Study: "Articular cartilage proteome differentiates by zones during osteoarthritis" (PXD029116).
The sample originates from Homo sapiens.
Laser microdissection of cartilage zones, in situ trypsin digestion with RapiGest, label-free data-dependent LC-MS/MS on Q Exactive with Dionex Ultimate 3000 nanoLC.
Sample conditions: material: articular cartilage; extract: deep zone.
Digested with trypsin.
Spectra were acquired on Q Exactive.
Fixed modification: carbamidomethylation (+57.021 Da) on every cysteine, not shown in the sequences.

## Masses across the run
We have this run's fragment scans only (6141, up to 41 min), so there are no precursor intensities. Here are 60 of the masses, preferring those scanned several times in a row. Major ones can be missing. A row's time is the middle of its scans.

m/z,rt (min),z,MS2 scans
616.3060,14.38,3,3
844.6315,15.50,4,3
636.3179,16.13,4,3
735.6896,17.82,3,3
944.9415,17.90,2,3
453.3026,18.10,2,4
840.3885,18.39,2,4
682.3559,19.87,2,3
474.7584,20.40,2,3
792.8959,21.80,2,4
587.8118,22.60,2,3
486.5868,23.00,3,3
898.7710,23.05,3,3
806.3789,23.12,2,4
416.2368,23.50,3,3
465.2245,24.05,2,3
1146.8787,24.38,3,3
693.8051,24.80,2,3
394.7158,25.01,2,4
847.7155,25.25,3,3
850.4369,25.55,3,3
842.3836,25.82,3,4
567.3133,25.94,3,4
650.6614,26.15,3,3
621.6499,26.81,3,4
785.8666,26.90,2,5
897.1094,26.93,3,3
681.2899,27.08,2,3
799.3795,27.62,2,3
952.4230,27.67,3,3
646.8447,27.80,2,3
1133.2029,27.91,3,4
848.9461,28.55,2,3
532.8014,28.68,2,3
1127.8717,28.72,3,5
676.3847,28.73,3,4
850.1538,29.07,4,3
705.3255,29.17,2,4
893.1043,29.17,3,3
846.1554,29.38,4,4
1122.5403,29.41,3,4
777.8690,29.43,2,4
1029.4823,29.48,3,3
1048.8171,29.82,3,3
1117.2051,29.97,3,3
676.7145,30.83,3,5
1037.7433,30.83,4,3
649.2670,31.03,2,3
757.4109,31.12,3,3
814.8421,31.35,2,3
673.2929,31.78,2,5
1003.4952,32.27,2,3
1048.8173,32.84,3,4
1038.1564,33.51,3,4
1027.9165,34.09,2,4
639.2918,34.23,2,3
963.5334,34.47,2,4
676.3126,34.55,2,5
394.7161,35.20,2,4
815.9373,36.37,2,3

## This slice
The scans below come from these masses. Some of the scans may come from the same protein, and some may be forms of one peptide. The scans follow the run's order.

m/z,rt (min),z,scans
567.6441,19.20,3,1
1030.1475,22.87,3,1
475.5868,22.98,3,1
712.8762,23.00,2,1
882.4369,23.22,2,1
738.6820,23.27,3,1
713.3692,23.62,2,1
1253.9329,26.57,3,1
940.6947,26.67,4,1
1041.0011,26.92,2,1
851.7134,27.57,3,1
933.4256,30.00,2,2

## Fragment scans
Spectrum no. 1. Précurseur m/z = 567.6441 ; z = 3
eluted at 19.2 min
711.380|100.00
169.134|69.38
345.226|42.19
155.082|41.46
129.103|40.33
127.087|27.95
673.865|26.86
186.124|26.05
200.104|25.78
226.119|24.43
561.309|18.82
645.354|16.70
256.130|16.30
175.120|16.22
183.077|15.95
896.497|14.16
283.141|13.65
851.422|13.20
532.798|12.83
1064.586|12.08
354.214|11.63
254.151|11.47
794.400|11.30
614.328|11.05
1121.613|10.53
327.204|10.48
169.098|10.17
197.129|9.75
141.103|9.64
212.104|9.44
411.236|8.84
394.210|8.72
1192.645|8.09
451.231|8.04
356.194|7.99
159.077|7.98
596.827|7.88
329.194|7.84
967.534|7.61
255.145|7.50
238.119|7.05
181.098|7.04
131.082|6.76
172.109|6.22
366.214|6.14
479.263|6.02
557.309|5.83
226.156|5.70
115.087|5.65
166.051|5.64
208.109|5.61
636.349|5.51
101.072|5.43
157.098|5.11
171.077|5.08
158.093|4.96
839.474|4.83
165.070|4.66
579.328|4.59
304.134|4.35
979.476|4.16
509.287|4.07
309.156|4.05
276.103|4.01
Best match: TGPVGPAGPAGKPGPDGLR
Probability: 0.99
Source protein: Collagen alpha-2(XI) chain (COL11A2, P13942)
Peak assignments:
711.380|100.00 y7
169.134|69.38 int. PV-CO
345.226|42.19 y3
155.082|41.46 int. GP
129.103|40.33 int. VG-CO
127.087|27.95 int. GP-CO
673.865|26.86 y15++
186.124|26.05 int. GK
200.104|25.78 none
226.119|24.43 int. GPA
561.309|18.82 y12++
645.354|16.70 y14++
256.130|16.30 b3
175.120|16.22 y1
183.077|15.95 none
896.497|14.16 y9
283.141|13.65 int. GPAG
851.422|13.20 none
532.798|12.83 y11++
1064.586|12.08 y11
354.214|11.63 int. PAGK
254.151|11.47 int. GPV
794.400|11.30 none
614.328|11.05 y6
1121.613|10.53 y12
327.204|10.48 none
169.098|10.17 int. PA
197.129|9.75 int. PV
141.103|9.64 int. PA-CO
212.104|9.44 none
411.236|8.84 y8-H2O++
394.210|8.72 b5-H2O
1192.645|8.09 y13
451.231|8.04 int. PAGPAG
356.194|7.99 y7++
159.077|7.98 b2
596.827|7.88 y13++
329.194|7.84 none
967.534|7.61 y10
255.145|7.50 none
238.119|7.05 b3-H2O
181.098|7.04 none
131.082|6.76 a2
172.109|6.22 none
366.214|6.14 none
479.263|6.02 int. PVGPAG
557.309|5.83 y5
226.156|5.70 int. KP
115.087|5.65 none
166.051|5.64 none
208.109|5.61 none
636.349|5.51 y14-H2O++
101.072|5.43 none
157.098|5.11 int. VG
171.077|5.08 none
158.093|4.96 y1-NH3
839.474|4.83 y8
165.070|4.66 none
579.328|4.59 none
304.134|4.35 none
979.476|4.16 none
509.287|4.07 none
309.156|4.05 none
276.103|4.01 none

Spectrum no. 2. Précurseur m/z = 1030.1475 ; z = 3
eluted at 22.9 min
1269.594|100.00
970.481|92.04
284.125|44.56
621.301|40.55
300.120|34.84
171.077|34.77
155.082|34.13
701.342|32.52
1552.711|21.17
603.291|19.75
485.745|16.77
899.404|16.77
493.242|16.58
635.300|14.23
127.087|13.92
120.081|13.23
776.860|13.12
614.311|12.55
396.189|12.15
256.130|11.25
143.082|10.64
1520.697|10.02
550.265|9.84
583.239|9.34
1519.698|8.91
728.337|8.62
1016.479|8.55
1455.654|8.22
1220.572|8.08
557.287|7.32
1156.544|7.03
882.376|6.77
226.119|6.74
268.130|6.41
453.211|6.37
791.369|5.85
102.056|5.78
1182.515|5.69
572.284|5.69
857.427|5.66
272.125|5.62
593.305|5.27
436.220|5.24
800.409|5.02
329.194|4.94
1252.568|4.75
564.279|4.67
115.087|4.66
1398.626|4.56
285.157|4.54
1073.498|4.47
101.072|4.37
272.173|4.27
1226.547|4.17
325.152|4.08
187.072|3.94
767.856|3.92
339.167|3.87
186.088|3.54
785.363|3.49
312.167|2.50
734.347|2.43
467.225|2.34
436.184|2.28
Best match: unidentified

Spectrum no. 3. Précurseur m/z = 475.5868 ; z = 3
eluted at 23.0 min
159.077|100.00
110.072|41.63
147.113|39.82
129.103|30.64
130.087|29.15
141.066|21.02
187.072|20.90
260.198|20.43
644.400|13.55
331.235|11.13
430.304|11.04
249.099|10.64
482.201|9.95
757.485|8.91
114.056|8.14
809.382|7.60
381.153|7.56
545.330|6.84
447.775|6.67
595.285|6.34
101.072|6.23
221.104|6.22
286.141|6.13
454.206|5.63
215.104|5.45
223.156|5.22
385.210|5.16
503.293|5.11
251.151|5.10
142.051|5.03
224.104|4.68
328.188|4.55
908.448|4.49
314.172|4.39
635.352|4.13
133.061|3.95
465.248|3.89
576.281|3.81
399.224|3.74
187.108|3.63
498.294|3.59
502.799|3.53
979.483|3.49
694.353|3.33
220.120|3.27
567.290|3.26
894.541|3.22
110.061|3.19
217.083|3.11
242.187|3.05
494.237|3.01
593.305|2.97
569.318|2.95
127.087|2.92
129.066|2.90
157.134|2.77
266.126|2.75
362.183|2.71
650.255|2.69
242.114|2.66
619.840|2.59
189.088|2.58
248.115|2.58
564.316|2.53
Best match: DATDQHIVDVALK
Probability: 0.99
Source protein: Collagen alpha-2(IX) chain (COL9A2, Q14055)
Peak assignments:
159.077|100.00 a2
110.072|41.63 Imm-H
147.113|39.82 y1
129.103|30.64 y1-H2O
130.087|29.15 y1-NH3
141.066|21.02 none
187.072|20.90 b2
260.198|20.43 y2
644.400|13.55 y6
331.235|11.13 y3
430.304|11.04 y4
249.099|10.64 none
482.201|9.95 int. TDQH
757.485|8.91 y7
114.056|8.14 none
809.382|7.60 none
381.153|7.56 int. DQH
545.330|6.84 y5
447.775|6.67 y8++
595.285|6.34 none
101.072|6.23 Imm-Q
221.104|6.22 none
286.141|6.13 int. DVA
454.206|5.63 none
215.104|5.45 int. VD
223.156|5.22 int. HI-CO
385.210|5.16 int. VDVA
503.293|5.11 y9-NH3++
251.151|5.10 int. HI
142.051|5.03 none
224.104|4.68 none
328.188|4.55 int. IVD
908.448|4.49 none
314.172|4.39 int. VDV
635.352|4.13 none
133.061|3.95 none
465.248|3.89 int. HIVD
576.281|3.81 none
399.224|3.74 int. DVAL
187.108|3.63 int. VD-CO
498.294|3.59 none
502.799|3.53 y9-H2O++
979.483|3.49 none
694.353|3.33 none
220.120|3.27 none
567.290|3.26 none
894.541|3.22 y8
110.061|3.19 none
217.083|3.11 int. TD
242.187|3.05 y2-H2O
494.237|3.01 int. DQHI
593.305|2.97 none
569.318|2.95 y10++
127.087|2.92 none
129.066|2.90 none
157.134|2.77 none
266.126|2.75 int. QH
362.183|2.71 none
650.255|2.69 b6-H2O
242.114|2.66 none
619.840|2.59 y11++
189.088|2.58 int. TD-CO
248.115|2.58 none
564.316|2.53 none

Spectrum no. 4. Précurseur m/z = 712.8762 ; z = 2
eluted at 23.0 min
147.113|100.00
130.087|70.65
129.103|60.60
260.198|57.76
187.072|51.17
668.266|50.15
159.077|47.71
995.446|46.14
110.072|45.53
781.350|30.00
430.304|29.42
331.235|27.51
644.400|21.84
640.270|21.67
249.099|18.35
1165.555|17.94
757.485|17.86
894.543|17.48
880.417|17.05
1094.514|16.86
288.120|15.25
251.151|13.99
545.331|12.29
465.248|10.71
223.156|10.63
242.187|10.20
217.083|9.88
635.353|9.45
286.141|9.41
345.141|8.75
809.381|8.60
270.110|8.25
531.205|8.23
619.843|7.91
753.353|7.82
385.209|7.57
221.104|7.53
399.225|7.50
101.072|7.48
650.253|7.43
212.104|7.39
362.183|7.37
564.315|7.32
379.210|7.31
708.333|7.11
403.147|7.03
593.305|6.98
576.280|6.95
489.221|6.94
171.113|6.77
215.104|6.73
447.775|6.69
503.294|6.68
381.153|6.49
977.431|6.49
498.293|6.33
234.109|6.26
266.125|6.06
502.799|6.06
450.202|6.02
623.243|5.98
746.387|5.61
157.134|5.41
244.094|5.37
The same neutral mass as scan 3, in a different charge state and at about the same time. The peaks in common include scan 3's y3, y4, y5, y6, y7, y8, y8++ and y11++.
Best match: DATDQHIVDVALK
Probability: 0.99
Source protein: Collagen alpha-2(IX) chain (COL9A2, Q14055)
Peak assignments:
147.113|100.00 y1
130.087|70.65 y1-NH3
129.103|60.60 y1-H2O
260.198|57.76 y2
187.072|51.17 b2
668.266|50.15 b6
159.077|47.71 a2
995.446|46.14 b9
110.072|45.53 Imm-H
781.350|30.00 b7
430.304|29.42 y4
331.235|27.51 y3
644.400|21.84 y6
640.270|21.67 a6
249.099|18.35 none
1165.555|17.94 b11
757.485|17.86 y7
894.543|17.48 y8
880.417|17.05 b8
1094.514|16.86 b10
288.120|15.25 b3
251.151|13.99 int. HI
545.331|12.29 y5
465.248|10.71 int. HIVD
223.156|10.63 int. HI-CO
242.187|10.20 y2-H2O
217.083|9.88 int. TD
635.353|9.45 none
286.141|9.41 int. DVA
345.141|8.75 int. TDQ
809.381|8.60 none
270.110|8.25 b3-H2O
531.205|8.23 b5
619.843|7.91 y11++
753.353|7.82 a7
385.209|7.57 int. VDVA
221.104|7.53 none
399.225|7.50 int. DVAL
101.072|7.48 Imm-Q
650.253|7.43 b6-H2O
212.104|7.39 none
362.183|7.37 none
564.315|7.32 none
379.210|7.31 int. QHI
708.333|7.11 none
403.147|7.03 b4
593.305|6.98 none
576.280|6.95 none
489.221|6.94 b9-H2O++
171.113|6.77 int. VA
215.104|6.73 int. VD
447.775|6.69 y8++
503.294|6.68 y9-NH3++
381.153|6.49 int. DQH
977.431|6.49 b9-H2O
498.293|6.33 none
234.109|6.26 none
266.125|6.06 int. QH
502.799|6.06 y9-H2O++
450.202|6.02 none
623.243|5.98 none
746.387|5.61 none
157.134|5.41 none
244.094|5.37 int. DQ

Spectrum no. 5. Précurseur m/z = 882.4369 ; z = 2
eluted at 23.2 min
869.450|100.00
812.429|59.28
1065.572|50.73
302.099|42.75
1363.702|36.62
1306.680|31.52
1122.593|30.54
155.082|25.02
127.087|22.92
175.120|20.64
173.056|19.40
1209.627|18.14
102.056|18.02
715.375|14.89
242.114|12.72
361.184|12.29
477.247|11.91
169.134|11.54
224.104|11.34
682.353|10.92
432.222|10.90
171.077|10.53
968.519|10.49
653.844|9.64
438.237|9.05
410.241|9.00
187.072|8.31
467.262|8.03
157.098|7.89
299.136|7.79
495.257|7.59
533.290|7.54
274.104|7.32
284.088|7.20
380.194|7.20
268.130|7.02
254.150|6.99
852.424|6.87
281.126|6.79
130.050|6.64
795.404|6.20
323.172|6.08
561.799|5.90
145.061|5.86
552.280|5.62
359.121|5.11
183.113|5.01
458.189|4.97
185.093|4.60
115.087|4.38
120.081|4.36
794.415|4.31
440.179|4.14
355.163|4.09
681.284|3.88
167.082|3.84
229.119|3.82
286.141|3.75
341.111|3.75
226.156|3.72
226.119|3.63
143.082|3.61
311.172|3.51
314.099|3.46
Best match: DGEVGPSGPVGPP[Oxidation]GLAGER
Probability: 0.70
Source protein: Collagen alpha-2(V) chain (COL5A2, P05997), if the peptide is right
Peak assignments:
869.450|100.00 y9
812.429|59.28 y8
1065.572|50.73 y11
302.099|42.75 b3
1363.702|36.62 y15
1306.680|31.52 y14
1122.593|30.54 y12
155.082|25.02 int. GP
127.087|22.92 int. GP-CO
175.120|20.64 y1
173.056|19.40 b2
1209.627|18.14 y13
102.056|18.02 Imm-E
715.375|14.89 y7
242.114|12.72 int. GPS
361.184|12.29 y3
477.247|11.91 none
169.134|11.54 none
224.104|11.34 int. GPS-H2O
682.353|10.92 y15++
432.222|10.90 y4
171.077|10.53 int. P[Oxidation]G
968.519|10.49 y10
653.844|9.64 y14++
438.237|9.05 int. PSGPV
410.241|9.00 none
187.072|8.31 int. GE
467.262|8.03 none
157.098|7.89 int. VG
299.136|7.79 int. GPSG
495.257|7.59 int. PSGPVG
533.290|7.54 y11++
274.104|7.32 a3
284.088|7.20 b3-H2O
380.194|7.20 none
268.130|7.02 int. GPP[Oxidation]
254.150|6.99 int. VGP
852.424|6.87 y9-NH3
281.126|6.79 none
130.050|6.64 none
795.404|6.20 y8-NH3
323.172|6.08 none
561.799|5.90 y12++
145.061|5.86 a2
552.280|5.62 none
359.121|5.11 none
183.113|5.01 none
458.189|4.97 b5
185.093|4.60 int. PS
115.087|4.38 none
120.081|4.36 none
794.415|4.31 y8-H2O
440.179|4.14 b5-H2O
355.163|4.09 none
681.284|3.88 b8-H2O
167.082|3.84 int. PS-H2O
229.119|3.82 int. EV
286.141|3.75 int. GEV
341.111|3.75 none
226.156|3.72 none
226.119|3.63 none
143.082|3.61 int. P[Oxidation]G-CO
311.172|3.51 int. GPVG
314.099|3.46 none

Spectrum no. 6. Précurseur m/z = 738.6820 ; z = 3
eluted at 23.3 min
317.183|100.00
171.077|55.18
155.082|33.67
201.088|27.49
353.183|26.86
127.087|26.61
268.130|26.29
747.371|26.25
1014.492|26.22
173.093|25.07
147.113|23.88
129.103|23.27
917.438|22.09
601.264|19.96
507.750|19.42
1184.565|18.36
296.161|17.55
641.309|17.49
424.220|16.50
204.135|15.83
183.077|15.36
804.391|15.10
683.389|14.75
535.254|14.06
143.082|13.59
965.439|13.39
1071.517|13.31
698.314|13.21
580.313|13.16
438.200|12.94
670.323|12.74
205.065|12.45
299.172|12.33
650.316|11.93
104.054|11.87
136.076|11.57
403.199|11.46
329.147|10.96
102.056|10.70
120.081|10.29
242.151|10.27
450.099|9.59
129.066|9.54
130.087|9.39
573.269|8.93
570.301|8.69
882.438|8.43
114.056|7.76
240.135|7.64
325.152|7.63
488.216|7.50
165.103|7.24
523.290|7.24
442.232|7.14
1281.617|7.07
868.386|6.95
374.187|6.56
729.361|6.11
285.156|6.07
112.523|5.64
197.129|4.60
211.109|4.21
Best match: EALGAVGMM[Oxidation]GPP[Oxidation]GPP[Oxidation]GPP[Oxidation]GYP[Oxidation]GK
Probability: 0.50
Next best: EALGAVGM[Oxidation]MGPP[Oxidation]GPP[Oxidation]GPP[Oxidation]GYP[Oxidation]GK (prob. 0.20)
These differ only in where the modification sits.
Source protein: Collagen alpha-2(IX) chain (COL9A2, Q14055), if the peptide is right
Peak assignments under the best match:
317.183|100.00 y3
171.077|55.18 int. P[Oxidation]G
155.082|33.67 int. GP
201.088|27.49 b2
353.183|26.86 b4-H2O
127.087|26.61 int. GP-CO
268.130|26.29 int. GPP[Oxidation]
747.371|26.25 y7
1014.492|26.22 y10
173.093|25.07 a2
147.113|23.88 y1
129.103|23.27 y1-H2O
917.438|22.09 y9
601.264|19.96 int. P[Oxidation]GPP[Oxidation]GY
507.750|19.42 y10++
1184.565|18.36 y12
296.161|17.55 b3-H2O
641.309|17.49 y13++
424.220|16.50 b5-H2O
204.135|15.83 y2
183.077|15.36 b2-H2O
804.391|15.10 y8
683.389|14.75 none
535.254|14.06 int. PP[Oxidation]GPP[Oxidation]G
143.082|13.59 int. P[Oxidation]G-CO
965.439|13.39 none
1071.517|13.31 y11
698.314|13.21 none
580.313|13.16 b7-H2O
438.200|12.94 int. P[Oxidation]GPP[Oxidation]G
670.323|12.74 none
205.065|12.45 int. M[Oxidation]G
299.172|12.33 y3-H2O
650.316|11.93 y6
104.054|11.87 Imm-M
136.076|11.57 Imm-Y
403.199|11.46 none
329.147|10.96 none
102.056|10.70 a1
120.081|10.29 none
242.151|10.27 int. ALG
450.099|9.59 none
129.066|9.54 int. GA
130.087|9.39 y1-NH3
573.269|8.93 none
570.301|8.69 none
882.438|8.43 none
114.056|7.76 none
240.135|7.64 none
325.152|7.63 int. GPP[Oxidation]G
488.216|7.50 none
165.103|7.24 none
523.290|7.24 b6-H2O
442.232|7.14 b5
1281.617|7.07 y13
868.386|6.95 none
374.187|6.56 y7++
729.361|6.11 b8
285.156|6.07 int. GAVG
112.523|5.64 none
197.129|4.60 none
211.109|4.21 int. PP[Oxidation]

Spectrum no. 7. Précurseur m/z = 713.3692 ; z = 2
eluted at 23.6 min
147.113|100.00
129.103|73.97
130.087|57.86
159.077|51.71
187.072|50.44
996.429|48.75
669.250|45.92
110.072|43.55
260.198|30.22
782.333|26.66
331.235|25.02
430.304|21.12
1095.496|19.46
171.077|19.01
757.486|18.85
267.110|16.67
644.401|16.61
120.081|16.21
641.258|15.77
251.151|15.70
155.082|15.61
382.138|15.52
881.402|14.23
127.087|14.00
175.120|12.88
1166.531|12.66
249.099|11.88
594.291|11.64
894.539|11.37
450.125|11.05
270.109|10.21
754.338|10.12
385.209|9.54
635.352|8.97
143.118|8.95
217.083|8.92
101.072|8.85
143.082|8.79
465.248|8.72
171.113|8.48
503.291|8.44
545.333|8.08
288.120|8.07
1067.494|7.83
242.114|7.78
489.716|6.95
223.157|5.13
Relative to scan 3, the neutral mass is about 0.99 Da heavier. The peaks in common include scan 3's y1, y2, y3, y4, y5, y6, y7 and y8.
Best match: DATDQ[Deamidated]HIVDVALK
Probability: 0.98
Source protein: Collagen alpha-2(IX) chain (COL9A2, Q14055)
Peak assignments:
147.113|100.00 y1
129.103|73.97 y1-H2O
130.087|57.86 y1-NH3
159.077|51.71 a2
187.072|50.44 b2
996.429|48.75 b9
669.250|45.92 b6
110.072|43.55 Imm-H
260.198|30.22 y2
782.333|26.66 b7
331.235|25.02 y3
430.304|21.12 y4
1095.496|19.46 b10
171.077|19.01 none
757.486|18.85 y7
267.110|16.67 int. Q[Deamidated]H
644.401|16.61 y6
120.081|16.21 none
641.258|15.77 a6
251.151|15.70 int. HI
155.082|15.61 none
382.138|15.52 int. DQ[Deamidated]H
881.402|14.23 b8
127.087|14.00 none
175.120|12.88 none
1166.531|12.66 b11
249.099|11.88 none
594.291|11.64 none
894.539|11.37 y8
450.125|11.05 none
270.109|10.21 b3-H2O
754.338|10.12 a7
385.209|9.54 int. VDVA
635.352|8.97 none
143.118|8.95 int. VA-CO
217.083|8.92 int. TD
101.072|8.85 none
143.082|8.79 none
465.248|8.72 int. HIVD
171.113|8.48 int. VA
503.291|8.44 y9-H2O++
545.333|8.08 y5
288.120|8.07 b3
1067.494|7.83 none
242.114|7.78 none
489.716|6.95 b9-H2O++
223.157|5.13 int. HI-CO

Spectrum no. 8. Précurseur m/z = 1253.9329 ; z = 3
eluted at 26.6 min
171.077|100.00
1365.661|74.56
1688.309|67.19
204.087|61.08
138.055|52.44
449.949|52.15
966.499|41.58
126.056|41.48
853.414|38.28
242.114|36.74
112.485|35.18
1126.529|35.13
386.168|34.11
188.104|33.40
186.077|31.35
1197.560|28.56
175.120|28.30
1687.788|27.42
Best match: GSP[Oxidation]GAP[Oxidation]GEAGRP[Oxidation]GLP[Oxidation]GPVGLP[Oxidation]GFCEPAACLGASAYASAR
Probability: 0.30
Source protein: Collagen alpha-2(IX) chain (COL9A2, Q14055), if the peptide is right
Peak assignments:
171.077|100.00 none
1365.661|74.56 b15
1688.309|67.19 none
204.087|61.08 none
138.055|52.44 none
449.949|52.15 none
966.499|41.58 y10
126.056|41.48 none
853.414|38.28 y9
242.114|36.74 int. P[Oxidation]GA
112.485|35.18 none
1126.529|35.13 y11
386.168|34.11 b5
188.104|33.40 none
186.077|31.35 none
1197.560|28.56 y12
175.120|28.30 y1
1687.788|27.42 y34++

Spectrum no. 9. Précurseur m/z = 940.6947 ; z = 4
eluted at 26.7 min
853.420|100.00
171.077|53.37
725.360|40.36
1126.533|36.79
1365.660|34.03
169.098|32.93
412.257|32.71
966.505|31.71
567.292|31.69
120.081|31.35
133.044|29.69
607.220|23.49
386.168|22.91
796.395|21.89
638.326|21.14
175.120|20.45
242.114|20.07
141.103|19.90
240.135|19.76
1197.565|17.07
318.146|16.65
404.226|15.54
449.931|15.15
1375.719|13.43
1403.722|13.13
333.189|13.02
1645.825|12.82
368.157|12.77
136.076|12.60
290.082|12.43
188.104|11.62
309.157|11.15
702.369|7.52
Best match: GSP[Oxidation]GAP[Oxidation]GEAGRP[Oxidation]GLP[Oxidation]GPVGLP[Oxidation]GFCEPAACLGASAYASAR
Probability: 0.30
Source protein: Collagen alpha-2(IX) chain (COL9A2, Q14055), if the peptide is right
Peak assignments:
853.420|100.00 y9
171.077|53.37 int. P[Oxidation]G
725.360|40.36 y7
1126.533|36.79 y11
1365.660|34.03 none
169.098|32.93 int. PA
412.257|32.71 none
966.505|31.71 y10
567.292|31.69 y5
120.081|31.35 Imm-F
133.044|29.69 Imm-C(cam)
607.220|23.49 int. P[Oxidation]GFCE
386.168|22.91 b5
796.395|21.89 y8
638.326|21.14 y6
175.120|20.45 y1
242.114|20.07 int. P[Oxidation]GA
141.103|19.90 int. PA-CO
240.135|19.76 int. PAA
1197.565|17.07 y12
318.146|16.65 int. P[Oxidation]GF
404.226|15.54 y4
449.931|15.15 none
1375.719|13.43 none
1403.722|13.13 none
333.189|13.02 y3
1645.825|12.82 none
368.157|12.77 b5-H2O
136.076|12.60 Imm-Y
290.082|12.43 int. CE
188.104|11.62 none
309.157|11.15 none
702.369|7.52 none

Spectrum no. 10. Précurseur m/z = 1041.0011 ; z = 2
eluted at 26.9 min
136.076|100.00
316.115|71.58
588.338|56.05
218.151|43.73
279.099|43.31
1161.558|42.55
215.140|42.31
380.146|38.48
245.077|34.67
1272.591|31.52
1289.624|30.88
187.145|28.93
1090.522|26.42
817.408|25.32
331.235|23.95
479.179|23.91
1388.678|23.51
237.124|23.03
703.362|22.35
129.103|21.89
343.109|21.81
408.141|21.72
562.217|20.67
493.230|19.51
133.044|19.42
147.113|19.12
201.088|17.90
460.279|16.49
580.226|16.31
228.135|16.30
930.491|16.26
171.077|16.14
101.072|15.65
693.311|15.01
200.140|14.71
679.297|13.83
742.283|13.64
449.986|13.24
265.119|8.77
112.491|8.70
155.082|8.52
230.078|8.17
Best match: LTYDEAVQACLNDGAQ[Deamidated]IAK
Probability: 0.99
Source protein: Hyaluronan and proteoglycan link protein 1 (HAPLN1, P10915)
Peak assignments:
136.076|100.00 Imm-Y
316.115|71.58 int. DEA
588.338|56.05 y6
218.151|43.73 y2
279.099|43.31 int. YD
1161.558|42.55 y11
215.140|42.31 b2
380.146|38.48 int. TYD
245.077|34.67 int. DE
1272.591|31.52 y12-NH3
1289.624|30.88 y12
187.145|28.93 a2
1090.522|26.42 y10
817.408|25.32 y8
331.235|23.95 y3
479.179|23.91 int. YDEA
1388.678|23.51 y13
237.124|23.03 int. TY-CO
703.362|22.35 y7
129.103|21.89 y1-H2O
343.109|21.81 none
408.141|21.72 int. YDE
562.217|20.67 none
493.230|19.51 b4
133.044|19.42 Imm-C(cam)
147.113|19.12 y1
201.088|17.90 int. EA
460.279|16.49 y4
580.226|16.31 none
228.135|16.30 int. VQ
930.491|16.26 y9
171.077|16.14 none
101.072|15.65 Imm-Q
693.311|15.01 b6
200.140|14.71 y2-H2O
679.297|13.83 none
742.283|13.64 none
449.986|13.24 none
265.119|8.77 int. TY
112.491|8.70 none
155.082|8.52 none
230.078|8.17 int. ND

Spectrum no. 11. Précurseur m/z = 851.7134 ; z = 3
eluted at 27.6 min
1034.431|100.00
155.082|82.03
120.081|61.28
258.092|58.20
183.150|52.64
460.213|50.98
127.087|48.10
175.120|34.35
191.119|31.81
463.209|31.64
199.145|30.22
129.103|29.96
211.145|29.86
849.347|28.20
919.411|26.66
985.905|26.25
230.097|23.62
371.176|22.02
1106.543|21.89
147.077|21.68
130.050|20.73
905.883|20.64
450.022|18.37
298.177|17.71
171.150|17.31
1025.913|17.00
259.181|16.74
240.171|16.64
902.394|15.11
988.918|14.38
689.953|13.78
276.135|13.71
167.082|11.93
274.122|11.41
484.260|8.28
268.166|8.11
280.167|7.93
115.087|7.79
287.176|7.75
Best match: AFGPLPCILCTCEDGRQDCQR
Probability: 0.90
Source protein: Chordin-like protein 2 (CHRDL2, Q6WN34)
Peak assignments:
1034.431|100.00 none
155.082|82.03 int. GP
120.081|61.28 Imm-F
258.092|58.20 int. PC
183.150|52.64 int. PL-CO
460.213|50.98 y7++
127.087|48.10 int. GP-CO
175.120|34.35 y1
191.119|31.81 a2
463.209|31.64 y3
199.145|30.22 none
129.103|29.96 none
211.145|29.86 int. PL
849.347|28.20 y13++
919.411|26.66 y7
985.905|26.25 y15++
230.097|23.62 int. PC-CO
371.176|22.02 int. LPC
1106.543|21.89 none
147.077|21.68 none
130.050|20.73 none
905.883|20.64 y14++
450.022|18.37 none
298.177|17.71 none
171.150|17.31 none
1025.913|17.00 y16-NH3++
259.181|16.74 none
240.171|16.64 none
902.394|15.11 y7-NH3
988.918|14.38 none
689.953|13.78 none
276.135|13.71 b3
167.082|11.93 none
274.122|11.41 int. CI
484.260|8.28 int. LPCI
268.166|8.11 int. GPL
280.167|7.93 none
115.087|7.79 none
287.176|7.75 none

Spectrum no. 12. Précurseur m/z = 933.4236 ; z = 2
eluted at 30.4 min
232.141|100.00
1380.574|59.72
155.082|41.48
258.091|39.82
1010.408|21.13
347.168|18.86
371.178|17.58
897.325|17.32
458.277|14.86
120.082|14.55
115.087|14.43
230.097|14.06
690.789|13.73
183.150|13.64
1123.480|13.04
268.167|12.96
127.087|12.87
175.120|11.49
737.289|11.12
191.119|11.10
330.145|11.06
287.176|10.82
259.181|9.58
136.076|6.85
Best match: AFGPLPCILCTCEDGR
Probability: 0.99
Source protein: Chordin-like protein 2 (CHRDL2, Q6WN34)
Peak assignments:
232.141|100.00 y2
1380.574|59.72 y11
155.082|41.48 int. GP
258.091|39.82 int. PC
1010.408|21.13 y8
347.168|18.86 y3
371.178|17.58 int. LPC
897.325|17.32 y7
458.277|14.86 none
120.082|14.55 Imm-F
115.087|14.43 none
230.097|14.06 int. PC-CO
690.789|13.73 y11++
183.150|13.64 none
1123.480|13.04 y9
268.167|12.96 int. GPL
127.087|12.87 int. GP-CO
175.120|11.49 y1
737.289|11.12 y6
191.119|11.10 a2
330.145|11.06 y3-NH3
287.176|10.82 none
259.181|9.58 none
136.076|6.85 none

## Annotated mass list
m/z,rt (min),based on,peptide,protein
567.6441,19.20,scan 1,TGPVGPAGPAGKPGPDGLR,COL11A2
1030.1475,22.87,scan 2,unknown,-
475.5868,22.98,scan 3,DATDQHIVDVALK,COL9A2
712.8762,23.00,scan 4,DATDQHIVDVALK,COL9A2
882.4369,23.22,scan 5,DGEVGPSGPVGPP[Oxidation]GLAGER (uncertain),"COL5A2, if the peptide is right"
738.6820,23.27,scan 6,EALGAVGMM[Oxidation]GPP[Oxidation]GPP[Oxidation]GPP[Oxidation]GYP[Oxidation]GK (uncertain),"COL9A2, if the peptide is right"
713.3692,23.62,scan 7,DATDQ[Deamidated]HIVDVALK,COL9A2
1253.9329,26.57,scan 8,GSP[Oxidation]GAP[Oxidation]GEAGRP[Oxidation]GLP[Oxidation]GPVGLP[Oxidation]GFCEPAACLGASAYASAR (only a guess),"COL9A2, if the peptide is right"
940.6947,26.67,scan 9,GSP[Oxidation]GAP[Oxidation]GEAGRP[Oxidation]GLP[Oxidation]GPVGLP[Oxidation]GFCEPAACLGASAYASAR (only a guess),"COL9A2, if the peptide is right"
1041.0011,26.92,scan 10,LTYDEAVQACLNDGAQ[Deamidated]IAK,HAPLN1
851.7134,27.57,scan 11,AFGPLPCILCTCEDGRQDCQR,CHRDL2
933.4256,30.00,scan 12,AFGPLPCILCTCEDGR,CHRDL2

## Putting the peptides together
- Scans 11 and 12: 2 peptides of Chordin-like protein 2 (CHRDL2, Q6WN34). These scans cover residues 271-291 of its 429 residues.